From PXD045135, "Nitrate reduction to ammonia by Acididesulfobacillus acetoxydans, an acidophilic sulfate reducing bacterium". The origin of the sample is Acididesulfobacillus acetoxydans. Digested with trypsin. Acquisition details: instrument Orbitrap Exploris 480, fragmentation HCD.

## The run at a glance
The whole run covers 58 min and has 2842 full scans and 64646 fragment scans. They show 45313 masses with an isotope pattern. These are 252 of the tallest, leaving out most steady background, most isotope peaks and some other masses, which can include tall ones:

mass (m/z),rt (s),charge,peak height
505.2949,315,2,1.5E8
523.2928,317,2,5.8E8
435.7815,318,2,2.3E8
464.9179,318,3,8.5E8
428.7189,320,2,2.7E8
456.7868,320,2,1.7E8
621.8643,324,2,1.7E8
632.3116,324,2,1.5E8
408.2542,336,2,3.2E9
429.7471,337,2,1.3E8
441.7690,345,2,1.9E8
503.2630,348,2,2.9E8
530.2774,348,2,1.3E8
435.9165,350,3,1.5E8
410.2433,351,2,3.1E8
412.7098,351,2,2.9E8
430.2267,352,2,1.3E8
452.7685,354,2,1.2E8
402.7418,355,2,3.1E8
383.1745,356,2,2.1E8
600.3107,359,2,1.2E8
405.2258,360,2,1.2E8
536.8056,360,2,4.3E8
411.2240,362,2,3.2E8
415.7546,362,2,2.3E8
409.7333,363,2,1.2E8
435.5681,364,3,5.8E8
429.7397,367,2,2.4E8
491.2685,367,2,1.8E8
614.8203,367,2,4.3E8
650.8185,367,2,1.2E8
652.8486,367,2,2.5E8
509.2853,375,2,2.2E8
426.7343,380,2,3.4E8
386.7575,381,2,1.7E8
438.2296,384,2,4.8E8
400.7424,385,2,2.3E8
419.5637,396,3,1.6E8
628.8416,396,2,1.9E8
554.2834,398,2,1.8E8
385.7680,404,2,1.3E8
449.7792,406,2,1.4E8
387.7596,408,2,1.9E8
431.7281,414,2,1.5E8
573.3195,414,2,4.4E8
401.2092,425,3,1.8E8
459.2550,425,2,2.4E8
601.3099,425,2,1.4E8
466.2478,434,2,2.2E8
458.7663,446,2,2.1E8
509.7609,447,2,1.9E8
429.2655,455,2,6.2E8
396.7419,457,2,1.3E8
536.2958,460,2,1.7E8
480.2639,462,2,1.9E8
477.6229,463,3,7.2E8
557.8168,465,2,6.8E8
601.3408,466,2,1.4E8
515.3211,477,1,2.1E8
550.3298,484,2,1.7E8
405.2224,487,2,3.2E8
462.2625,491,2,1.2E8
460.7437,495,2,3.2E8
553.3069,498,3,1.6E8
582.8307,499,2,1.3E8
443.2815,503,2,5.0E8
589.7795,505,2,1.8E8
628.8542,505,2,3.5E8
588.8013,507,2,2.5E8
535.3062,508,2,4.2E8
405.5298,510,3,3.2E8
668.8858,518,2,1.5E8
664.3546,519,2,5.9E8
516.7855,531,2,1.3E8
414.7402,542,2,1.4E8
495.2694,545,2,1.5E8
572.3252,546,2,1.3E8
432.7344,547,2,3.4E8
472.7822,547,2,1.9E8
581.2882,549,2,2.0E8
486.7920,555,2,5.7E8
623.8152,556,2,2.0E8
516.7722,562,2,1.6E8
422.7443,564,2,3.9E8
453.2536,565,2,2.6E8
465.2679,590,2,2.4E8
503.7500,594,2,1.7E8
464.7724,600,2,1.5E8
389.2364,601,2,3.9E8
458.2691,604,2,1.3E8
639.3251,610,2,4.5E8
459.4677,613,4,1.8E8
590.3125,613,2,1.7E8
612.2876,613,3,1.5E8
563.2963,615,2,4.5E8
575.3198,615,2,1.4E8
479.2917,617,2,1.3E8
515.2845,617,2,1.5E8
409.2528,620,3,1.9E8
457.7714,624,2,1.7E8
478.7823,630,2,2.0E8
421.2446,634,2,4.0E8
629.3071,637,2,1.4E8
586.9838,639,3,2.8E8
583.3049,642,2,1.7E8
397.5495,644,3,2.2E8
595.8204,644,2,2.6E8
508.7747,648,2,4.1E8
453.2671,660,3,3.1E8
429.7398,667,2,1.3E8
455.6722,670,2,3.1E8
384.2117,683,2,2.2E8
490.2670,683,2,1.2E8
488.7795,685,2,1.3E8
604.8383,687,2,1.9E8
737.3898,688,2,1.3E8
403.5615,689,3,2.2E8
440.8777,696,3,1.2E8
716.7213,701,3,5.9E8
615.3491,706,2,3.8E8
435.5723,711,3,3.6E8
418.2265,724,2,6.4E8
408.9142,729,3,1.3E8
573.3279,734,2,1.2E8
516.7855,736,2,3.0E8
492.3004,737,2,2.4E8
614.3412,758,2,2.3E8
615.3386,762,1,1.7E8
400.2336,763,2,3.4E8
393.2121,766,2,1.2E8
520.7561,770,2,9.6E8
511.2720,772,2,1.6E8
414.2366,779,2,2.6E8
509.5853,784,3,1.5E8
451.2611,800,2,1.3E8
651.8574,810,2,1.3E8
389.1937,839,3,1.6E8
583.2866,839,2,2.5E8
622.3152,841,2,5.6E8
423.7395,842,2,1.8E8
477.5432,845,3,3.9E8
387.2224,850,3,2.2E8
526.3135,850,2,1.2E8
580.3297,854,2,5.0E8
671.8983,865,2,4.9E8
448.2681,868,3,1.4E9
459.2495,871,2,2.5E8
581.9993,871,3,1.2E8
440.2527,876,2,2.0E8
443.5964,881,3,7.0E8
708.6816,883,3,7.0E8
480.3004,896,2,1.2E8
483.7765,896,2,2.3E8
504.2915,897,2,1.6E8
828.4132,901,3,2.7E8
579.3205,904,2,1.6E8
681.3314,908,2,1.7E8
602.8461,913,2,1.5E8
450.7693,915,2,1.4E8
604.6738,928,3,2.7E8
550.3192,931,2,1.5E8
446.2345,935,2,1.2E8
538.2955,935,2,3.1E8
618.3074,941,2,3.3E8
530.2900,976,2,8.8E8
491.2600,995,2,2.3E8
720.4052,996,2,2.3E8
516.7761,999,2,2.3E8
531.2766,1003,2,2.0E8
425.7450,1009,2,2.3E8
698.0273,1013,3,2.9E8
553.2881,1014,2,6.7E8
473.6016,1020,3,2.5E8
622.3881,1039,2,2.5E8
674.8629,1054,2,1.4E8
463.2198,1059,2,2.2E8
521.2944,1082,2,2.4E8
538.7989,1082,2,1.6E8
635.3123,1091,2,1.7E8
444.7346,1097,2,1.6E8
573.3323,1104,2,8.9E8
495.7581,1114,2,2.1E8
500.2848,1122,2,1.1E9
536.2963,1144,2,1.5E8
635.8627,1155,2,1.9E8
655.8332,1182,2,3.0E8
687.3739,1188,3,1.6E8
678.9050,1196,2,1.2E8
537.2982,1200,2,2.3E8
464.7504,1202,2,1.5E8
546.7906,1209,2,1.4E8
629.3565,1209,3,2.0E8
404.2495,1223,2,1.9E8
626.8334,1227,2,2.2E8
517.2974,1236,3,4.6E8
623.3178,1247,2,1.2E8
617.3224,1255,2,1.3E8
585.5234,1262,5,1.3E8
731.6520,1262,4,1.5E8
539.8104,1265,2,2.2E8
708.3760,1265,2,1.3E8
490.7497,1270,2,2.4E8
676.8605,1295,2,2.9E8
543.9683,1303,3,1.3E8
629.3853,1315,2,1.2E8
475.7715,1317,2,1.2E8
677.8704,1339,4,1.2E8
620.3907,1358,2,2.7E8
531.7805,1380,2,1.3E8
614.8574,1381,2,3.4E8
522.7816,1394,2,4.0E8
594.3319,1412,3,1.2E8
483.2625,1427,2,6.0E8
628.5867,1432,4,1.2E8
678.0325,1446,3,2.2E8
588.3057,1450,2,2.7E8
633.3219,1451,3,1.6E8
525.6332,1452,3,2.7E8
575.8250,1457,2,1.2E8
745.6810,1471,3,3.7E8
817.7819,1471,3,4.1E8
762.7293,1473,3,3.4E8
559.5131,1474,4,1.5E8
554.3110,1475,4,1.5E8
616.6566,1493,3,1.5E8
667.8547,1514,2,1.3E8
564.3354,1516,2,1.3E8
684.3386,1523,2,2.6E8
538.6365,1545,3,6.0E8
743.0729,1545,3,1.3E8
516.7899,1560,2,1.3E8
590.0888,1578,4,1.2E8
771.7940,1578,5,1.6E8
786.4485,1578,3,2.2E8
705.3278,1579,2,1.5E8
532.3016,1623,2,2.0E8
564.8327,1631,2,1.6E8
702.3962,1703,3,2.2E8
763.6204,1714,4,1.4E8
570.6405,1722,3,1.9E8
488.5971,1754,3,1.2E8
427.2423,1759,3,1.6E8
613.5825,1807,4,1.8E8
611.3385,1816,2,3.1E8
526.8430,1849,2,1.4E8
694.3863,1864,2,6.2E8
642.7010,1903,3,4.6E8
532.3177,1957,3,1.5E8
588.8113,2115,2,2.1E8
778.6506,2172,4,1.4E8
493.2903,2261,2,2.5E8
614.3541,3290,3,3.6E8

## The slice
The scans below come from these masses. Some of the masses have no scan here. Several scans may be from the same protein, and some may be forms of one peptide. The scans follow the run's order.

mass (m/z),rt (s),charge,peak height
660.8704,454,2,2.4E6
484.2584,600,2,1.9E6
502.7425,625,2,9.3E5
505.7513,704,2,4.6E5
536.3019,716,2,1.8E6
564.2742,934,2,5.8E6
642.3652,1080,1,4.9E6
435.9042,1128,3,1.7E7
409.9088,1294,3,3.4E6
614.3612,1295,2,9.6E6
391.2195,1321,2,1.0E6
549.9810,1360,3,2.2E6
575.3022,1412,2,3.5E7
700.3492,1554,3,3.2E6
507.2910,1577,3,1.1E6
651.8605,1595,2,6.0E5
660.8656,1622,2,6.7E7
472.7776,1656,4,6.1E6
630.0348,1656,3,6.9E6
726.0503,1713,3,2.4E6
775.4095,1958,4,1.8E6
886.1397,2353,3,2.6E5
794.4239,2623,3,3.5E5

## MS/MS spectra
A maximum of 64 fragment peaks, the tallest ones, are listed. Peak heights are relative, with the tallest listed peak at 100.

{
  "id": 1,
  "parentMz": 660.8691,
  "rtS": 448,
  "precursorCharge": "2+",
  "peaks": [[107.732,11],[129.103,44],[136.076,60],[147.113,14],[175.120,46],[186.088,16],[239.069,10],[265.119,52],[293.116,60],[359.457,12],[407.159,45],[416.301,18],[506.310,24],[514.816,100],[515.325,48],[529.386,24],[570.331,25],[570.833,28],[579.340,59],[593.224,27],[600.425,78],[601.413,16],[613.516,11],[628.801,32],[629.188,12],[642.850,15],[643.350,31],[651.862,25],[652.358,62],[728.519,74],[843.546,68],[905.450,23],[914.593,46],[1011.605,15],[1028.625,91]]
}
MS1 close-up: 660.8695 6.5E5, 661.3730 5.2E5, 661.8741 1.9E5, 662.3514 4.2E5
Suggested sequence: YENADKAIIKR, secure
What each peak is: 514.816 y9++; 1028.625 y9; 600.425 y5; 728.519 y6; 843.546 y7; 652.358 prec-NH3++; 136.076 imm Y; 293.116 b2; 579.340 y10++; 265.119 a2; 175.120 y1; 914.593 y8; 407.159 b3; 570.833 y10-H2O++ 13C; 593.224 b5; 651.862 prec-H2O++; 570.331 y10-H2O++; 506.310 y9-NH3++; 529.386 y4; 905.450 b8; 416.301 y3; 186.088 internal-NA; 1011.605 y9-NH3

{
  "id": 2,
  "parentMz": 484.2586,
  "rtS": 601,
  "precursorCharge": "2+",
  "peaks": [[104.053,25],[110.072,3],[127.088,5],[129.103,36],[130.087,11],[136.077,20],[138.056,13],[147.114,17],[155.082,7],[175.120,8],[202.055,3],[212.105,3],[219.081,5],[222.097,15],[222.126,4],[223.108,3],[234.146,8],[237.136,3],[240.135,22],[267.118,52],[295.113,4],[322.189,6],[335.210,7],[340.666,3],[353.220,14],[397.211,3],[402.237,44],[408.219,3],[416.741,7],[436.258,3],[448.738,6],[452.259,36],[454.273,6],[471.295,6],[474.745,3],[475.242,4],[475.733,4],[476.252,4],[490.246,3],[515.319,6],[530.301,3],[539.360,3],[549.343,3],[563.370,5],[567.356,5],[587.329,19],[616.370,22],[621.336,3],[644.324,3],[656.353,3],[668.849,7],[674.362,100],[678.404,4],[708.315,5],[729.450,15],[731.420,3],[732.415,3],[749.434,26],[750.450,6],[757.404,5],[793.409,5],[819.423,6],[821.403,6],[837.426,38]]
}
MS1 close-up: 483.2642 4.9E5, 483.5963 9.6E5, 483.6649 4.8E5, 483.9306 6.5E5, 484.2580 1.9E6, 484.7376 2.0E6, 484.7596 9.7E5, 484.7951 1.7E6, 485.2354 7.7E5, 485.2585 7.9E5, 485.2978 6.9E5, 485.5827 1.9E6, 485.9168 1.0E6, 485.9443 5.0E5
Suggested sequence: AM[Oxidation]ADRFLK, secure
What each peak is: 452.259 prec-CH4SO++; 129.103 y1-H2O; 749.434 y6; 104.053 imm M; 147.114 y1; 130.087 y1-NH3; 416.741 y7-CH4SO++; 155.082 b2-CH4SO; 448.738 y7++; 821.403 b7; 219.081 b2; 757.404 b7-CH4SO; 793.409 a7; 708.315 b6; 563.370 y4; 678.404 y5; 732.415 y6-NH3; 731.420 y6-H2O

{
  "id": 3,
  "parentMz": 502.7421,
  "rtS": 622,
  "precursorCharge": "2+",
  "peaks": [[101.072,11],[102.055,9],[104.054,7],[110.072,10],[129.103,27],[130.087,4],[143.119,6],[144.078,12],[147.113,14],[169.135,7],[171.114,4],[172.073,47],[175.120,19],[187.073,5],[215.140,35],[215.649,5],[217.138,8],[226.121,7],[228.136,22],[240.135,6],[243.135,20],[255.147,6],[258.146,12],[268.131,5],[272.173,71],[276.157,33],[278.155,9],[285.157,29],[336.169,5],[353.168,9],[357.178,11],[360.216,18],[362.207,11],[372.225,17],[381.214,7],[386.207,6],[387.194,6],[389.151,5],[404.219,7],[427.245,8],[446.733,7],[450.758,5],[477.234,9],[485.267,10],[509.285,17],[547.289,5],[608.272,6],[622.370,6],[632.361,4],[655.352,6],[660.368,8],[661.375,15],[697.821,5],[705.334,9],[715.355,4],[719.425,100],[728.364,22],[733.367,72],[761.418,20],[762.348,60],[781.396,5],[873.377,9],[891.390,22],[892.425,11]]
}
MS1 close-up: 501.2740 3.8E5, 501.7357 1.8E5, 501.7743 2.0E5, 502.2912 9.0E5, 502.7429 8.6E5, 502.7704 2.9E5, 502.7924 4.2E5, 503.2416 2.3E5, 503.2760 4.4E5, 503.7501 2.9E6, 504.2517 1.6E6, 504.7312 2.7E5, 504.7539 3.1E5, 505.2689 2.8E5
Suggested sequence: IEGPMDAGSK, secure
What each peak is: 762.348 y8; 215.140 a2; 129.103 y1-H2O; 891.390 y9; 243.135 b2; 147.113 y1; 362.207 y4; 353.168 y7++; 477.234 y5; 873.377 y9-H2O; 705.334 y7; 102.055 imm E; 104.054 imm M; 608.272 y6; 130.087 y1-NH3
Likely also present: NGLPLHGPAK (2+), giving 172.073 b2; 285.157 b3; 372.225 y4; 509.285 y5; 622.370 y6; 719.425 y7

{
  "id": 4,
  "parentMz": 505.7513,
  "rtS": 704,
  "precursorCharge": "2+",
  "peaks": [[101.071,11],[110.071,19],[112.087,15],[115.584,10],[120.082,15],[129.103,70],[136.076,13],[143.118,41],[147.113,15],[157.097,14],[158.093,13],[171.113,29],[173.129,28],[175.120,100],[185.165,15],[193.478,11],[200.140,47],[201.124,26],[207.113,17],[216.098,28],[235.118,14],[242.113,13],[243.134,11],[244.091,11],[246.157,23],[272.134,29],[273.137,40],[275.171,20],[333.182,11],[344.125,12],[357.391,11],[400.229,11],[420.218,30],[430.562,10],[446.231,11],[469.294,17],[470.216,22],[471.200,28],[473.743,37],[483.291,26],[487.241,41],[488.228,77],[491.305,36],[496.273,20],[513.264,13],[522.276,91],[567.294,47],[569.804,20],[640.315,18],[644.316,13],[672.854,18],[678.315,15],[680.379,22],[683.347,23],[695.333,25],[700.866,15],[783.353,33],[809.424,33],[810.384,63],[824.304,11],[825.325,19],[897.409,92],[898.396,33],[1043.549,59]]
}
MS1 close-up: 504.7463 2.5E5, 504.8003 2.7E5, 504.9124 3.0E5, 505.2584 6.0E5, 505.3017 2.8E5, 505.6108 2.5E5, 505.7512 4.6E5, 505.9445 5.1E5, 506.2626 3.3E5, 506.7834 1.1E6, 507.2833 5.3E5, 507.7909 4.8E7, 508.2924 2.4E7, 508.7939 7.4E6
Suggested sequence: ISDQFSASR, secure
What each peak is: 175.120 y1; 897.409 y8; 810.384 y7; 567.294 y5; 420.218 y4; 173.129 a2; 201.124 b2; 120.082 imm F; 678.315 b6; 112.087 imm R-NH3; 158.093 y1-NH3; 333.182 y3; 101.071 imm Q

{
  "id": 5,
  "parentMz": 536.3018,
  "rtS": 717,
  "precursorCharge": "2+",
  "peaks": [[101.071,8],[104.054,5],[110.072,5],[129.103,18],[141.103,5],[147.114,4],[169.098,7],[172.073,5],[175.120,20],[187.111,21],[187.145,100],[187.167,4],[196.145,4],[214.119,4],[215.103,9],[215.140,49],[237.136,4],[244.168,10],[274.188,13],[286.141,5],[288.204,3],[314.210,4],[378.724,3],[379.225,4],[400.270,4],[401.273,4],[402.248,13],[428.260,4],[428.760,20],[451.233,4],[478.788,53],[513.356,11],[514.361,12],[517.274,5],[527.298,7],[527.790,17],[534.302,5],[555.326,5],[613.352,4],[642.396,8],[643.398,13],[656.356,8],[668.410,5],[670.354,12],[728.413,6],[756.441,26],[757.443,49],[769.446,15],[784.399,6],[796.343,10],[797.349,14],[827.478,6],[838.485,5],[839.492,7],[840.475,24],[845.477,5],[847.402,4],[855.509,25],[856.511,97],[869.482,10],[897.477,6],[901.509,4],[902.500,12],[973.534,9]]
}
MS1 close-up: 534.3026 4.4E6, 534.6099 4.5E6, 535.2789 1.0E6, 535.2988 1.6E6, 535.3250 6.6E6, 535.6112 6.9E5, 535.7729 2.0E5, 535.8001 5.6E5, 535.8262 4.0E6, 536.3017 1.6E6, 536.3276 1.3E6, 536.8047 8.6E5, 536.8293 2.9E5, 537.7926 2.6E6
Suggested sequence: DVALRDNIR, probable
What each peak is: 478.788 y8++; 840.475 y7-NH3; 187.111 a2; 175.120 y1; 527.790 prec-NH3++; 402.248 y3; 670.354 b6; 869.482 a8; 215.103 b2; 656.356 y5-NH3; 839.492 y7-H2O; 527.298 prec-H2O++; 784.399 b7; 897.477 b8; 517.274 y4; 555.326 b5; 286.141 b3; 288.204 y2
Likely also present: TIVNEIRPK (2+), giving 147.114 y1; 215.140 b2; 244.168 y2; 314.210 b3; 400.270 y3; 642.396 y5; 756.441 y6; 855.509 y7

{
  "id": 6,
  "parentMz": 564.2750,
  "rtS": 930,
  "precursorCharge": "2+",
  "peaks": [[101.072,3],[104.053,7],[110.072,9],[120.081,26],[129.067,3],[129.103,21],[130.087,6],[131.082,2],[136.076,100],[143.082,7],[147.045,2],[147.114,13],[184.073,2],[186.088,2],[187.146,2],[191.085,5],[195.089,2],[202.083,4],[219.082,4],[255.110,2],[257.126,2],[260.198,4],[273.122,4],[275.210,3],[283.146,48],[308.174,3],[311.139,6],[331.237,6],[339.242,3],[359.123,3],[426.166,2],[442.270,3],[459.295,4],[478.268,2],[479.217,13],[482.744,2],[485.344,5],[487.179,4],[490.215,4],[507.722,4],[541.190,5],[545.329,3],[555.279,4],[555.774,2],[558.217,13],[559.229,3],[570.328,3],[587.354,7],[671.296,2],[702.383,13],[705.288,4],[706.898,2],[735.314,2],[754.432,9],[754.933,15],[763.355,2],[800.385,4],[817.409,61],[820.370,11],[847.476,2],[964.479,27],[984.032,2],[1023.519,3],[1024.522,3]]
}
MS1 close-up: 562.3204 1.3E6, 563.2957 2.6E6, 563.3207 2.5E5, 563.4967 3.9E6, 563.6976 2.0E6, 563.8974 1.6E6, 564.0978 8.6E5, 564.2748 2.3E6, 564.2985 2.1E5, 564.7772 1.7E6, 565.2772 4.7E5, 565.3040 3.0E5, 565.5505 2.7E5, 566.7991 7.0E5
Suggested sequence: YFDDQQAIK, secure
What each peak is: 136.076 imm Y; 817.409 y7; 283.146 a2; 964.479 y8; 120.081 imm F; 129.103 y1-H2O; 702.383 y6; 147.114 y1; 587.354 y5; 311.139 b2; 130.087 y1-NH3; 331.237 y3; 800.385 y7-NH3; 487.179 internal-DDQQ; 260.198 y2; 459.295 y4; 101.072 imm Q; 570.328 y5-NH3; 359.123 internal-DDQ; 442.270 y4-NH3; 257.126 internal-QQ; 482.744 y8++; 426.166 b3

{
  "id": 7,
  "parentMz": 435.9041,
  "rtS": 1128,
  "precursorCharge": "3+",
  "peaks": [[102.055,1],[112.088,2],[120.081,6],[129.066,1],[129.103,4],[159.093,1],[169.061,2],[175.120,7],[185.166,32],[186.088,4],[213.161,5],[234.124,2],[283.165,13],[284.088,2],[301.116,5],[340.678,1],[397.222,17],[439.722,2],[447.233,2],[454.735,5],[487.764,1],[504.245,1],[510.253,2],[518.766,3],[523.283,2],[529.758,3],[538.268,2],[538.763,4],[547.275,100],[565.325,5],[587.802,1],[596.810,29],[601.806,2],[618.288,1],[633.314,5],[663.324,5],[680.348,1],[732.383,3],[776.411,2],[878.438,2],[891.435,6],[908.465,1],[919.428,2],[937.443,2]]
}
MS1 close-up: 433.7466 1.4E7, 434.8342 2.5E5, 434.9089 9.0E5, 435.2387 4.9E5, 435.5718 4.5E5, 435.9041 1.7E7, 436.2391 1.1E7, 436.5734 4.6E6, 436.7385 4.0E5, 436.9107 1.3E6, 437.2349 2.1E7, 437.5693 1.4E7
Suggested sequence: LVGQDLDSFRR, secure
What each peak is: 547.275 y9++; 185.166 a2; 596.810 y10++; 397.222 y6++; 283.165 y4++; 175.120 y1; 120.081 imm F; 891.435 y7-NH3; 213.161 b2; 454.735 y7++; 565.325 y4; 301.116 internal-GQD; 663.324 y5-NH3; 186.088 internal-GQ; 538.763 y9-NH3++; 518.766 y8++; 112.088 imm R-NH3; 776.411 y6-NH3; 510.253 y8-NH3++; 538.268 y9-H2O++; 680.348 y5; 908.465 y7; 587.802 y10-H2O++; 340.678 y5++

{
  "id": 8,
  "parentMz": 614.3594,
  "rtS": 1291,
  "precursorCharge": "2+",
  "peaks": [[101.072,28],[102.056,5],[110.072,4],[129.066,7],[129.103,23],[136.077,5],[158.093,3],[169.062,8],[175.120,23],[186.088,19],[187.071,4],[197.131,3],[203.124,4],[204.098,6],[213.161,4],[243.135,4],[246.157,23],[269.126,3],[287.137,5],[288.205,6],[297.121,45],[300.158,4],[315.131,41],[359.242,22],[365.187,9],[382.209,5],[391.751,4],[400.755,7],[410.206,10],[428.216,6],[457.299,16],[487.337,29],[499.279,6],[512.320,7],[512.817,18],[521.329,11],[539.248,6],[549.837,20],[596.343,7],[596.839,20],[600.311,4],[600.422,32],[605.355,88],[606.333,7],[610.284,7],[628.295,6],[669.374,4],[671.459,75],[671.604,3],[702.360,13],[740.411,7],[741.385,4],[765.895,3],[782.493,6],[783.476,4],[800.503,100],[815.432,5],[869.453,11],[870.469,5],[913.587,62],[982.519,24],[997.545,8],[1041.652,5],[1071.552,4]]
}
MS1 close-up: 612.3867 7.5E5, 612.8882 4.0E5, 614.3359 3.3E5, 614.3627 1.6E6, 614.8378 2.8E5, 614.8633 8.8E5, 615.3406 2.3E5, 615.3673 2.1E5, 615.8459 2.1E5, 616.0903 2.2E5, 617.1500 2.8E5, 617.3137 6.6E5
Suggested sequence: EGQLEALKALR, secure
What each peak is: 800.503 y7; 605.355 prec-H2O++; 671.459 y6; 913.587 y8; 297.121 b3-H2O; 315.131 b3; 600.422 y5; 487.337 y4; 101.072 imm Q; 175.120 y1; 359.242 y3; 549.837 y10++; 186.088 internal-GQ; 512.817 y9-NH3++; 457.299 y8++; 521.329 y9++; 410.206 b4-H2O; 169.062 b2-H2O; 512.320 y9-H2O++; 400.755 y7++; 610.284 b6-H2O; 628.295 b6; 782.493 y7-H2O; 428.216 b4; 288.205 y2; 539.248 b5-H2O; 1041.652 y9; 102.056 a1; 287.137 a3; 741.385 b7; 187.071 b2; 783.476 y7-NH3; 243.135 internal-LE; 391.751 y7-H2O++; 158.093 y1-NH3
Likely also present: VMKEAFYIAR (2+), giving 246.157 y2; 669.374 y5; 740.411 y6; 869.453 y7; 997.545 y8

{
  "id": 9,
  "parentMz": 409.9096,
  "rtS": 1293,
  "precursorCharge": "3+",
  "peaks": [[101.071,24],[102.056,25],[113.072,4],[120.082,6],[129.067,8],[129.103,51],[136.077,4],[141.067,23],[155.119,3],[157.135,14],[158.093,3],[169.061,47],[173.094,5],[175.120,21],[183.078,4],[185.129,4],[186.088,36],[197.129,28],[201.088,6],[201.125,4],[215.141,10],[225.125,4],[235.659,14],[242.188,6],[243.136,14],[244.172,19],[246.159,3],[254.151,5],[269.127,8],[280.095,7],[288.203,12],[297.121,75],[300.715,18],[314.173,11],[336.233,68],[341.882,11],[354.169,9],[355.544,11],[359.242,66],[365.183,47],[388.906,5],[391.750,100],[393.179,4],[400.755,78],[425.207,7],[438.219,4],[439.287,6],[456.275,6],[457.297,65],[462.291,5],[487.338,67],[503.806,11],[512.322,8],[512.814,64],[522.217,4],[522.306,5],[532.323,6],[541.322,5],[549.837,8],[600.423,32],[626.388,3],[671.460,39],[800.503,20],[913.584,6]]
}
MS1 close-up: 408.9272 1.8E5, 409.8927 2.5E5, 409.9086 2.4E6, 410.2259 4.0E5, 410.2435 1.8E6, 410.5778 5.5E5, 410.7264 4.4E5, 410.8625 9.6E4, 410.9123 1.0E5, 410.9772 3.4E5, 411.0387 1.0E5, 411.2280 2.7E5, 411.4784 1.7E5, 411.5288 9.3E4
Same neutral mass as scan 8, at another charge and at about the same time. The peaks in common include that scan's y4, y5, y6, y7, y7++, y8, y8++ and y10++.
Suggested sequence: EGQLEALKALR, secure
What each peak is: 391.750 y7-H2O++; 400.755 y7++; 297.121 b3-H2O; 336.233 y6++; 487.338 y4; 359.242 y3; 457.297 y8++; 512.814 y9-NH3++; 169.061 b2-H2O; 671.460 y6; 186.088 internal-GQ; 600.423 y5; 102.056 a1; 101.071 imm Q; 175.120 y1; 800.503 y7; 244.172 y4++; 300.715 y5++; 243.136 internal-LE; 157.135 internal-AL-CO; 235.659 y4-NH3++; 288.203 y2; 314.173 internal-LEA; 215.141 internal-LE-CO; 512.322 y9-H2O++; 549.837 y10++; 201.088 internal-EA; 913.584 y8; 242.188 internal-LK; 173.094 internal-EA-CO; 541.322 y10-NH3++; 225.125 internal-LE-H2O; 185.129 internal-AL; 183.078 internal-EA-H2O; 158.093 y1-NH3

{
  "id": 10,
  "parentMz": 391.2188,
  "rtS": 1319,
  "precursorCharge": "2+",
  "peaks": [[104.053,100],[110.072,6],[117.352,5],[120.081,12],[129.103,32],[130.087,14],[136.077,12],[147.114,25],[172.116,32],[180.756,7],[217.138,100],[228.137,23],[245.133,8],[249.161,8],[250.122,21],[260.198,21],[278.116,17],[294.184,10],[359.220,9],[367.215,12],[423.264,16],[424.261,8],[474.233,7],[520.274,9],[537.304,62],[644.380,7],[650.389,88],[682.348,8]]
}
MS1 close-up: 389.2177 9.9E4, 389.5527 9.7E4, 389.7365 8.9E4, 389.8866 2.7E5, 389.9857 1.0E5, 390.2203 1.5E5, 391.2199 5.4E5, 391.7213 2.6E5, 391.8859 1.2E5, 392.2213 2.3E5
Suggested sequence: MLGYGLK, secure
What each peak is: 217.138 a2; 104.053 imm M; 650.389 y6; 537.304 y5; 129.103 y1-H2O; 147.114 y1; 260.198 y2; 278.116 internal-GYG; 130.087 y1-NH3; 136.077 imm Y; 520.274 y5-NH3; 245.133 b2

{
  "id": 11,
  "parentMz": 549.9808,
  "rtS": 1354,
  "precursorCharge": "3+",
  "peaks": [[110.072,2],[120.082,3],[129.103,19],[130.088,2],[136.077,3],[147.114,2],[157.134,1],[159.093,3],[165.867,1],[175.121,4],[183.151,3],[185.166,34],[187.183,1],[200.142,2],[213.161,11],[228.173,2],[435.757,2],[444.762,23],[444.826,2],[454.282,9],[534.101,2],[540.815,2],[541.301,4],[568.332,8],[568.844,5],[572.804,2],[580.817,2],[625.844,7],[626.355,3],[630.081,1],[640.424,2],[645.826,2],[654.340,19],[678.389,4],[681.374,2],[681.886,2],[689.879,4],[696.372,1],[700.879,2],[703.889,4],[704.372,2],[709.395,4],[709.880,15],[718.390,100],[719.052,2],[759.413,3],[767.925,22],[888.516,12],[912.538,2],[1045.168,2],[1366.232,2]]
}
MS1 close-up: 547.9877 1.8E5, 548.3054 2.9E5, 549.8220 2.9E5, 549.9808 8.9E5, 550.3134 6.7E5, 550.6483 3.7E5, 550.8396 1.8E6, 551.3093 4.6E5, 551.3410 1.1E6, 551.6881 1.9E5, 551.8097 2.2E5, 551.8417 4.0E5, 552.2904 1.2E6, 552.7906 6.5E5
Compared with scan 7, this peptide measures about 342.23 Da heavier. Recurring here: that scan's b2. Shifted by that mass, divided by the ion's charge: that scan's y4++ to 454.282 (y7++ here), y6++ to 568.332 (y9++ here), y7++ to 625.844 (y10++ here), y8++ to 689.879 (y11++ here), y9++ to 718.390 (y12++ here).
Suggested sequence: LVGQDLDSFRRLTK, secure
What each peak is: 718.390 y12++; 185.166 a2; 767.925 y13++; 129.103 y1-H2O; 709.880 y12-NH3++; 213.161 b2; 454.282 y7++; 568.332 y9++; 625.844 y10++; 689.879 y11++; 709.395 y12-H2O++; 626.355 b6; 759.413 y13-NH3++; 120.082 imm F; 130.088 y1-NH3; 681.374 y11-NH3++; 147.114 y1

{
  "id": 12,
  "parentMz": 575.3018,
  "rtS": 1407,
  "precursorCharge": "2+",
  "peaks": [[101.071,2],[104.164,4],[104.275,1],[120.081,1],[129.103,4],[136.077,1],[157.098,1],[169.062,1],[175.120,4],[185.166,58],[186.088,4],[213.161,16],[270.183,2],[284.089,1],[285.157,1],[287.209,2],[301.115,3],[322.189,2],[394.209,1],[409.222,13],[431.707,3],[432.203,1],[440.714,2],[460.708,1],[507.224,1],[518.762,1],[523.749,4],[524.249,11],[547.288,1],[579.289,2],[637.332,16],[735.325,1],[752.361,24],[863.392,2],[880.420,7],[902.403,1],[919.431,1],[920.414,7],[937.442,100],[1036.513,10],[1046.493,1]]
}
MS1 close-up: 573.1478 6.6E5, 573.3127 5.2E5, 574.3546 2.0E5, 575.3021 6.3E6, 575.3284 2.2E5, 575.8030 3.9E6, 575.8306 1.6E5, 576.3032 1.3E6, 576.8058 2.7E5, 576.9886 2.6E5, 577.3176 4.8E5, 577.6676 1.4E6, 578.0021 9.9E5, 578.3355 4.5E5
Relative to scan 7, this peptide measures about 156.10 Da lighter. Recurring here: that scan's b2 and y1. Moved by the same mass, divided by the ion's charge: that scan's y4 to 409.222 (y3 here), y5 to 524.249 (y4 here), y7 to 752.361 (y6 here), y8++ to 440.714 (y7++ here), y10++ to 518.762 (y9++ here).
Suggested sequence: LVGQDLDSFR, secure
What each peak is: 937.442 y8; 185.166 a2; 752.361 y6; 213.161 b2; 637.332 y5; 409.222 y3; 524.249 y4; 1036.513 y9; 880.420 y7; 920.414 y8-NH3; 186.088 internal-GQ; 175.120 y1; 129.103 internal-VG-CO; 431.707 y7-H2O++; 301.115 internal-GQD; 863.392 y7-NH3; 101.071 imm Q; 440.714 y7++; 322.189 y2; 270.183 b3; 518.762 y9++; 507.224 y4-NH3; 460.708 y8-NH3++; 919.431 y8-H2O; 157.098 internal-VG; 432.203 y7-NH3++; 285.157 internal-VGQ; 120.081 imm F

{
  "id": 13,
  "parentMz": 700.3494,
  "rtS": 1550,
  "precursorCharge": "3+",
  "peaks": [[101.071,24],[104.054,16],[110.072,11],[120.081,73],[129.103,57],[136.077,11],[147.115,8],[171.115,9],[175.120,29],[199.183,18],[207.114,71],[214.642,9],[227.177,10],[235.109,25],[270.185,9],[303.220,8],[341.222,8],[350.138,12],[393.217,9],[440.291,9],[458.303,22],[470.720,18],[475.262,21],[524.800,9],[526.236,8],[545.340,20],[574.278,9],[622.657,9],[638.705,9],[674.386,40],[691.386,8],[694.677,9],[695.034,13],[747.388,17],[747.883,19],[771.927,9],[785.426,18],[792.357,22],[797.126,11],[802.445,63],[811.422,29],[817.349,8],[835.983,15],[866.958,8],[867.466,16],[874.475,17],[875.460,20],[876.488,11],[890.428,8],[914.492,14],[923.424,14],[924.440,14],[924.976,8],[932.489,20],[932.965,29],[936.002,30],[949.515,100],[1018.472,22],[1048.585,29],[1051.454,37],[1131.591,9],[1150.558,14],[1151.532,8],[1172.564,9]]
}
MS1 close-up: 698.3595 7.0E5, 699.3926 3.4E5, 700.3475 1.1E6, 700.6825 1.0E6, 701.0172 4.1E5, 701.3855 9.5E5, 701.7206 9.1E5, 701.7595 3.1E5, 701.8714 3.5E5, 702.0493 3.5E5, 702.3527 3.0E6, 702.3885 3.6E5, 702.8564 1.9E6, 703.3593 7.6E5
Suggested sequence: SFDQKGEMQVFQEELKR, secure
What each peak is: 949.515 y7; 120.081 imm F; 207.114 a2; 802.445 y6; 674.386 y5; 1051.454 b9; 932.965 y15++; 175.120 y1; 1048.585 y8; 811.422 y13++; 235.109 b2; 101.071 imm Q; 792.357 b7; 475.262 y7++; 545.340 y4; 875.460 y14++; 932.489 y7-NH3; 785.426 y6-NH3; 747.388 y12++; 867.466 y14-NH3++ 13C; 104.054 imm M; 924.440 y15-NH3++; 350.138 b3; 393.217 y6-NH3++; 524.800 y8++; 694.677 prec-NH3+++; 866.958 y14-NH3++; 303.220 y2; 526.236 b9++

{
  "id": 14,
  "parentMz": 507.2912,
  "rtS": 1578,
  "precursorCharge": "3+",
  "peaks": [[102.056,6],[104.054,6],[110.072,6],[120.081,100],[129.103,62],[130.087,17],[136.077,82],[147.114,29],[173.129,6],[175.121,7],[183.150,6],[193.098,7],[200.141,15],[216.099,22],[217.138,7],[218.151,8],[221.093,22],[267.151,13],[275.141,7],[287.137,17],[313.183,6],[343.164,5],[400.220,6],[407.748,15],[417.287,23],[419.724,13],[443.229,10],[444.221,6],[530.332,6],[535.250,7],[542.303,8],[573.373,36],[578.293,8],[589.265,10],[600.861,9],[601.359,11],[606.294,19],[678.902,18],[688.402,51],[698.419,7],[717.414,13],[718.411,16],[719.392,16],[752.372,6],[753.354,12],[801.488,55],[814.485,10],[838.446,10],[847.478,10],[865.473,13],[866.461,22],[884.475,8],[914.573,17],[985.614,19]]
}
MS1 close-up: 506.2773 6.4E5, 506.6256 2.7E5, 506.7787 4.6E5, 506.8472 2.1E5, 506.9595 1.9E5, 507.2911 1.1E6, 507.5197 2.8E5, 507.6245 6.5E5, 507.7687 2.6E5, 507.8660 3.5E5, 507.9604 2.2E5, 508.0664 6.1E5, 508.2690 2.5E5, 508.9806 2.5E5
Suggested sequence: YGVSQAILDGVAKAK, secure
What each peak is: 136.077 imm Y; 129.103 y1-H2O; 801.488 y8; 688.402 y7; 573.373 y6; 147.114 y1; 417.287 y4; 216.099 internal-SQ; 221.093 b2; 985.614 y10; 606.294 b6; 678.902 y14++; 287.137 internal-SQA; 914.573 y9; 130.087 y1-NH3; 200.141 y2-H2O; 601.359 y12++ 13C; 589.265 b6-NH3; 600.861 y12++; 578.293 a6; 218.151 y2; 193.098 a2; 535.250 b5; 400.220 internal-SQAI; 343.164 internal-DGVA

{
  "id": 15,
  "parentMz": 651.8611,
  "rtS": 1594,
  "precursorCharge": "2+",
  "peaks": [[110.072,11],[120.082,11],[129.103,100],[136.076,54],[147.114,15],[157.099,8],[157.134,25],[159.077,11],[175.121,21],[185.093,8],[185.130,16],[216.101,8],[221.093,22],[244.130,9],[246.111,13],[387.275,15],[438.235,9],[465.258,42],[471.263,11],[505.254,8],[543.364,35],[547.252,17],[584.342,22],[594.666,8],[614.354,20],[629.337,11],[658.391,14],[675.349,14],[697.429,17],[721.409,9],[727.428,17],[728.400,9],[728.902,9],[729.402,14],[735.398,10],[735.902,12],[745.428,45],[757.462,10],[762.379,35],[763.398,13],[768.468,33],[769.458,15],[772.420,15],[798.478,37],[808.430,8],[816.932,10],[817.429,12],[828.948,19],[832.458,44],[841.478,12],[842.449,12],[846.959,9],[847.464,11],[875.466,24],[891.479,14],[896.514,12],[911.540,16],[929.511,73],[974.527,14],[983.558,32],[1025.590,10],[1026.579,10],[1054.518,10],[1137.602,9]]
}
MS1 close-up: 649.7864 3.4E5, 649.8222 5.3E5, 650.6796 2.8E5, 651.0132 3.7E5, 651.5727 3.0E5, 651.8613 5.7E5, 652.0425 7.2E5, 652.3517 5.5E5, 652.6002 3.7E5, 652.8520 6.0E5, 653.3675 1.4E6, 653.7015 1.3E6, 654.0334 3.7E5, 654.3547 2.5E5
Against scan 14, the neutral mass is about 217.14 Da lighter. The peaks in common include scan 14's b2 and y1. Shifted by that mass: that scan's y7 to 471.263 (y5 here), y8 to 584.342 (y6 here), y9 to 697.429 (y7 here), y10 to 768.468 (y8 here).
Suggested sequence: YGVSQAILD[Dehydrated]GVAK, probable
What each peak is: 129.103 y1-H2O; 136.076 imm Y; 832.458 b8; 768.468 y8; 983.558 y10; 221.093 b2; 584.342 y6; 697.429 y7; 147.114 y1; 896.514 y9; 471.263 y5; 244.130 internal-GVS

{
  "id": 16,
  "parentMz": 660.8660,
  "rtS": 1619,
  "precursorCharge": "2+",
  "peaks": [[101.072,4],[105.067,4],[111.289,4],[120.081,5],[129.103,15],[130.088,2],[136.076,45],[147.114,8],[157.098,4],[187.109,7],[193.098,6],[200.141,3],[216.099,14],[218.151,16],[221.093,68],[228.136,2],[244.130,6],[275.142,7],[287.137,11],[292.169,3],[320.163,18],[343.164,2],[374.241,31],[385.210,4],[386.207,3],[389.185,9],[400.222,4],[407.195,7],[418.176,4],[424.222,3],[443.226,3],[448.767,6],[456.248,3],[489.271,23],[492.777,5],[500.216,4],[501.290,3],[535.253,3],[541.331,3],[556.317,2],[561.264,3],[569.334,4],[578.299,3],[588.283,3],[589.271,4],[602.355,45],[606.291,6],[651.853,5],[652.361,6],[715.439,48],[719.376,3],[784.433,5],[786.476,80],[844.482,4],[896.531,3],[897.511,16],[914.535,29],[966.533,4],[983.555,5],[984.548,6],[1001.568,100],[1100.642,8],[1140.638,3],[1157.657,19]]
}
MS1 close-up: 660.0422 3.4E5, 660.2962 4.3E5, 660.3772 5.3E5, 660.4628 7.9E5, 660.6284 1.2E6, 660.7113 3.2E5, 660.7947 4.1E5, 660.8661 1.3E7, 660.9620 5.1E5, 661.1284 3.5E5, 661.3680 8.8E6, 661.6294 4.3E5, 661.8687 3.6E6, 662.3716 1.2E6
Against scan 15, the neutral mass is about 18.01 Da heavier. Recurring here: that scan's b2 and y1. Shifted by that mass: that scan's y5 to 489.271, y6 to 602.355, y7 to 715.439, y8 to 786.476, y9 to 914.535.
Suggested sequence: YGVSQAILDGVAK, secure
What each peak is: 1001.568 y10; 786.476 y8; 221.093 b2; 715.439 y7; 602.355 y6; 136.076 imm Y; 374.241 y4; 914.535 y9; 489.271 y5; 1157.657 y12; 320.163 b3; 218.151 y2; 897.511 y9-NH3; 129.103 y1-H2O; 216.099 internal-SQ; 287.137 internal-SQA; 389.185 b4-H2O; 1100.642 y11; 147.114 y1; 407.195 b4; 187.109 internal-VS; 448.767 y9-H2O++; 606.291 b6; 244.130 internal-GVS; 193.098 a2; 984.548 y10-NH3; 983.555 y10-H2O; 492.777 y10-NH3++; 400.222 internal-SQAI; 101.072 imm Q; 157.098 internal-GV; 385.210 internal-LDGV; 588.283 b6-H2O; 200.141 y2-H2O; 535.253 b5; 501.290 y10++; 386.207 internal-VSQA; 292.169 a3; 896.531 y9-H2O; 719.376 b7; 1140.638 y12-NH3; 578.299 a6; 343.164 internal-DGVA; 130.088 y1-NH3; 228.136 internal-GVA

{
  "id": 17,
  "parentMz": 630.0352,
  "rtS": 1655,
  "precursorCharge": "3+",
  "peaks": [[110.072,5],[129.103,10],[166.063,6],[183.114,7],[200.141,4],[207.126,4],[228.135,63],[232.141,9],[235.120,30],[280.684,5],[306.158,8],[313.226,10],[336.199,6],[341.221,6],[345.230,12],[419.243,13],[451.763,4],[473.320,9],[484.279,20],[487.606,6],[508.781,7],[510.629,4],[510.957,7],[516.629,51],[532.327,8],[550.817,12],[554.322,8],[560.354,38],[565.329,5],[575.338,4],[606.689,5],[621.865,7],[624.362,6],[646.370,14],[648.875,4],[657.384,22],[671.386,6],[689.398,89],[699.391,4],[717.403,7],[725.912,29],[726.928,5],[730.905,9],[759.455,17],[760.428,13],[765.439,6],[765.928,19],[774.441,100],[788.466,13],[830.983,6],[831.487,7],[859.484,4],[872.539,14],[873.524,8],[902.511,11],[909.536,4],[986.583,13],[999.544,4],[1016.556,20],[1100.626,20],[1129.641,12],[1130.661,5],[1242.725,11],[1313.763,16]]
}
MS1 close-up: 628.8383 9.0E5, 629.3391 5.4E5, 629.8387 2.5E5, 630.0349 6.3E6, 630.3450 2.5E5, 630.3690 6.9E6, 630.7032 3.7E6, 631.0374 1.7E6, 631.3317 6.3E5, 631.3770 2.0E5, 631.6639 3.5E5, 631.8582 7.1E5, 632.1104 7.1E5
Suggested sequence: AGVLPHALINNVESKLGR, secure
What each peak is: 774.441 y14++; 689.398 y6; 228.135 b3; 560.354 y5; 235.120 internal-PH; 725.912 y13++; 657.384 y12++; 1100.626 b11; 1016.556 y9; 765.928 y14-NH3++; 759.455 b8; 1313.763 y12; 646.370 b7; 872.539 b9; 986.583 b10; 788.466 y7; 419.243 internal-LPHA; 1129.641 y10; 345.230 y3; 550.817 b11++; 1242.725 y11; 902.511 y8; 313.226 a4; 232.141 y2; 473.320 y4; 306.158 internal-PHA; 554.322 y15+++; 532.327 internal-PHALI; 508.781 y9++; 831.487 y15++ 13C; 717.403 y13-NH3++; 621.865 y11++; 830.983 y15++; 624.362 prec-NH3+++; 336.199 y6-H2O++; 671.386 y6-H2O; 765.439 y14-H2O++; 341.221 b4; 565.329 y10++; 280.684 y5++; 110.072 imm H; 451.763 y8++; 207.126 internal-PH-CO; 648.875 y12-NH3++; 699.391 b14-H2O++; 575.338 b6; 200.141 a3

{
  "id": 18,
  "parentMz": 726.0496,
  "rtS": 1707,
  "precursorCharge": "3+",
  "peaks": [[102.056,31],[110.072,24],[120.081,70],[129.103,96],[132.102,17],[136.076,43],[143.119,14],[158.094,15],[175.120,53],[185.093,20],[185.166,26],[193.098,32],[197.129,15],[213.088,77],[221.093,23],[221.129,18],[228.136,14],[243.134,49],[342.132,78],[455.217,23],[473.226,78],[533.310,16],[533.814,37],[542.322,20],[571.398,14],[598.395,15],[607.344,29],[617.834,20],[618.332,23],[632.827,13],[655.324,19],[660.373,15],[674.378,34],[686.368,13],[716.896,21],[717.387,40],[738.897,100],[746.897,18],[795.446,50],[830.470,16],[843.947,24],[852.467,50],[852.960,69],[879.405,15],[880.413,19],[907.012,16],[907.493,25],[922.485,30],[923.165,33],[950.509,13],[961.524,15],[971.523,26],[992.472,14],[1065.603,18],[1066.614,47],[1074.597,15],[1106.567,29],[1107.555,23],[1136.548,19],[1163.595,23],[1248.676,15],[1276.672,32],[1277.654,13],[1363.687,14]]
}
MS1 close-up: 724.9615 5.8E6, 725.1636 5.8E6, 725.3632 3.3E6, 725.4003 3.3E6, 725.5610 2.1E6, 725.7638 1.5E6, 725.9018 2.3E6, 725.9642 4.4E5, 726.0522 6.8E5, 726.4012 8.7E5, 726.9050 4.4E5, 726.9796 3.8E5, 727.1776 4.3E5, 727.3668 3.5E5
Suggested sequence: not identified

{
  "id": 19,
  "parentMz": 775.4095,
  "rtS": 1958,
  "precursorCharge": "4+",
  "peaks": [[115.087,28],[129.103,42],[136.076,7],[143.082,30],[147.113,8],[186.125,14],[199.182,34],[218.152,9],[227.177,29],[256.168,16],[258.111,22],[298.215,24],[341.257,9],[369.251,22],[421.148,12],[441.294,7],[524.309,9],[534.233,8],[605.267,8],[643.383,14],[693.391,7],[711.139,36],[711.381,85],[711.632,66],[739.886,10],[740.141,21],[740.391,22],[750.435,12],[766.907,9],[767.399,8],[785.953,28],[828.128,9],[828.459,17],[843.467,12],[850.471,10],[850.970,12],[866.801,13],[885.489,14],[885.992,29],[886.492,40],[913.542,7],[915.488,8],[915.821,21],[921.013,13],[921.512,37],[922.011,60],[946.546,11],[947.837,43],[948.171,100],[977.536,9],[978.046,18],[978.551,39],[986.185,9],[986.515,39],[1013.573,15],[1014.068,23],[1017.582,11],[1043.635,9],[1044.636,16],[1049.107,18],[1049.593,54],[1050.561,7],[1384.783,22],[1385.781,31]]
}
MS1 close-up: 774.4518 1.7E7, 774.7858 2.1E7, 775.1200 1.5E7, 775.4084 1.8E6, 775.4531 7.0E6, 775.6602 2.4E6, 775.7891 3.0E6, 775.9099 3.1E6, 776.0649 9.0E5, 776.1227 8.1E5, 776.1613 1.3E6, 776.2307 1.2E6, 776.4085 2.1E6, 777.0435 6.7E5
Suggested sequence: AADPFDLRIEGPMDAGSKEGQLEALKALR, probable
What each peak is: 948.171 y26+++ 13C; 947.837 y26+++; 143.082 b2; 115.087 a2; 785.953 y15++; 740.391 y27++++ 13C2; 258.111 b3; 740.141 y27++++ 13C; 915.821 y25+++ 13C; 828.459 y23+++ 13C; 843.467 y16++; 750.435 y14++; 739.886 y27++++; 986.185 y27+++; 524.309 y15+++; 828.128 y23+++; 915.488 y25+++; 1050.561 y20++

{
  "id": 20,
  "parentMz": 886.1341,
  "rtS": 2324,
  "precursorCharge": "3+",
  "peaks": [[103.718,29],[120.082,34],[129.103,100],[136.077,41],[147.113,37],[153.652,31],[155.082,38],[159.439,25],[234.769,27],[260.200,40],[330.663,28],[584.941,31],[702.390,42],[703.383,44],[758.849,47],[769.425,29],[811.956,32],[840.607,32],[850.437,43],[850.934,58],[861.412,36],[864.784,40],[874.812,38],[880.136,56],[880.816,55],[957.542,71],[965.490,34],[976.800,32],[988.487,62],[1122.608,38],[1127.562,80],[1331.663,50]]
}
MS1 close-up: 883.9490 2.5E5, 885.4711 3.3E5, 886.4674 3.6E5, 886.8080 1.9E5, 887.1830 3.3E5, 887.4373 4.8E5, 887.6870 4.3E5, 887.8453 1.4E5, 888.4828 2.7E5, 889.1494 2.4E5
Suggested sequence: M[Oxidation]KIVDVLAAPGLTGFYFDDQQAIK, uncertain
What each peak is: 129.103 y1-H2O; 1127.562 y9; 957.542 b9; 850.934 y15++ 13C; 880.136 prec-H2O+++; 850.437 y15++; 702.390 b6; 136.077 imm Y; 260.200 y2; 147.113 y1; 120.082 imm F

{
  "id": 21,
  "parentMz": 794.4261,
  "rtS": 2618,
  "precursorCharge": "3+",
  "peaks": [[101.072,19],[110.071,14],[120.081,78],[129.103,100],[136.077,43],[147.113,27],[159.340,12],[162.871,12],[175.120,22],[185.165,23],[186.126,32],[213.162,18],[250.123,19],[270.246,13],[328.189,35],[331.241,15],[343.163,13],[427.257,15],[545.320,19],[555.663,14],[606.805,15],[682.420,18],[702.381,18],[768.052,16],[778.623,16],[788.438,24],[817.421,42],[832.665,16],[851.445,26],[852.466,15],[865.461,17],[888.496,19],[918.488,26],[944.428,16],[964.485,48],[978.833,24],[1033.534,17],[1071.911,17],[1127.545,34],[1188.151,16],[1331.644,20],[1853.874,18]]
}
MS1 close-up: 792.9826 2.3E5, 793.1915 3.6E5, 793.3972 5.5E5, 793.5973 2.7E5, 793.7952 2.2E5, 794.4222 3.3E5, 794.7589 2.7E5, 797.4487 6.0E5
Compared with scan 6, the neutral mass is about 1253.72 Da heavier. Recurring here: scan 6's y1, y3, y6, y7 and y8.
Suggested sequence: IVDVLAAPGLTGFYFDDQQAIK, probable
What each peak is: 129.103 y1-H2O; 120.081 imm F; 964.485 y8; 136.077 imm Y; 817.421 y7; 328.189 b3; 1127.545 y9; 147.113 y1; 185.165 a2; 1331.644 y11; 101.072 imm Q; 213.162 b2; 702.381 y6; 682.420 b7; 331.241 y3; 427.257 b4

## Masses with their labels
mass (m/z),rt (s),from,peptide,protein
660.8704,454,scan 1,YENADKAIIKR,methylaspartate ammonia-lyase (A0A8S0WDS4)
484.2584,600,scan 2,AM[Oxidation]ADRFLK,"Regulator of K+ conductance, C-terminal (A0A8S0WF54)"
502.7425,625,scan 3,IEGPMDAGSK,methylaspartate ammonia-lyase (A0A8S0WDS4)
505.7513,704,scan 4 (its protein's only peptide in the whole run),ISDQFSASR,"Glycosyl transferase, family 1 (A0A8S0W8Y3) (rests on one peptide)"
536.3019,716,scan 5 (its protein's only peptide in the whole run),DVALRDNIR,"Transcriptional regulator, TraR/DksA (A0A8S0WQT9) (rests on one peptide)"
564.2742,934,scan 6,YFDDQQAIK,methylaspartate ammonia-lyase (A0A8S0WDS4)
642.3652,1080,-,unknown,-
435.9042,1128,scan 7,LVGQDLDSFRR,methylaspartate ammonia-lyase (A0A8S0WDS4)
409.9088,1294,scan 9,EGQLEALKALR,methylaspartate ammonia-lyase (A0A8S0WDS4)
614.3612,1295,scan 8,EGQLEALKALR,methylaspartate ammonia-lyase (A0A8S0WDS4)
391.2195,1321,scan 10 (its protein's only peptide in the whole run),MLGYGLK,Polysaccharide biosynthesis C-terminal domain protein (A0A8S0W694) (rests on one peptide)
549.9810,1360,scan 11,LVGQDLDSFRRLTK,methylaspartate ammonia-lyase (A0A8S0WDS4)
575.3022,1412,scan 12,LVGQDLDSFR,methylaspartate ammonia-lyase (A0A8S0WDS4)
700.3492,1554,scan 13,SFDQKGEMQVFQEELKR,"Regulator of K+ conductance, C-terminal (A0A8S0WF54)"
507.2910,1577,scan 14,YGVSQAILDGVAKAK,methylaspartate ammonia-lyase (A0A8S0WDS4)
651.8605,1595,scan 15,YGVSQAILD[Dehydrated]GVAK,methylaspartate ammonia-lyase (A0A8S0WDS4)
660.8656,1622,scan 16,YGVSQAILDGVAK,methylaspartate ammonia-lyase (A0A8S0WDS4)
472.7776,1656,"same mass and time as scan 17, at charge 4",AGVLPHALINNVESKLGR,methylaspartate ammonia-lyase (A0A8S0WDS4)
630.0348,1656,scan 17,AGVLPHALINNVESKLGR,methylaspartate ammonia-lyase (A0A8S0WDS4)
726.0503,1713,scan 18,unknown,-
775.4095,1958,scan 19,AADPFDLRIEGPMDAGSKEGQLEALKALR,methylaspartate ammonia-lyase (A0A8S0WDS4)
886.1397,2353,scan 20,M[Oxidation]KIVDVLAAPGLTGFYFDDQQAIK (uncertain),"methylaspartate ammonia-lyase (A0A8S0WDS4), if the peptide is right"
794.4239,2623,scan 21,IVDVLAAPGLTGFYFDDQQAIK,methylaspartate ammonia-lyase (A0A8S0WDS4)

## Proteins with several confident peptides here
- Scans 1, 3, 6, 7, 8, 9, 11, 12, 14, 15, 16, 17, 19 and 21: 12 peptides of methylaspartate ammonia-lyase (DEACI_0128, A0A8S0WDS4). These scans cover residues 3-24, 101-114, 133-147, 179-207 and 264-292 of its 425 residues. Scan 20 may belong here too.
- Scans 2 and 13: 2 peptides of Regulator of K+ conductance, C-terminal (DEACI_1335, A0A8S0WF54). These scans cover residues 72-96 of its 209 residues.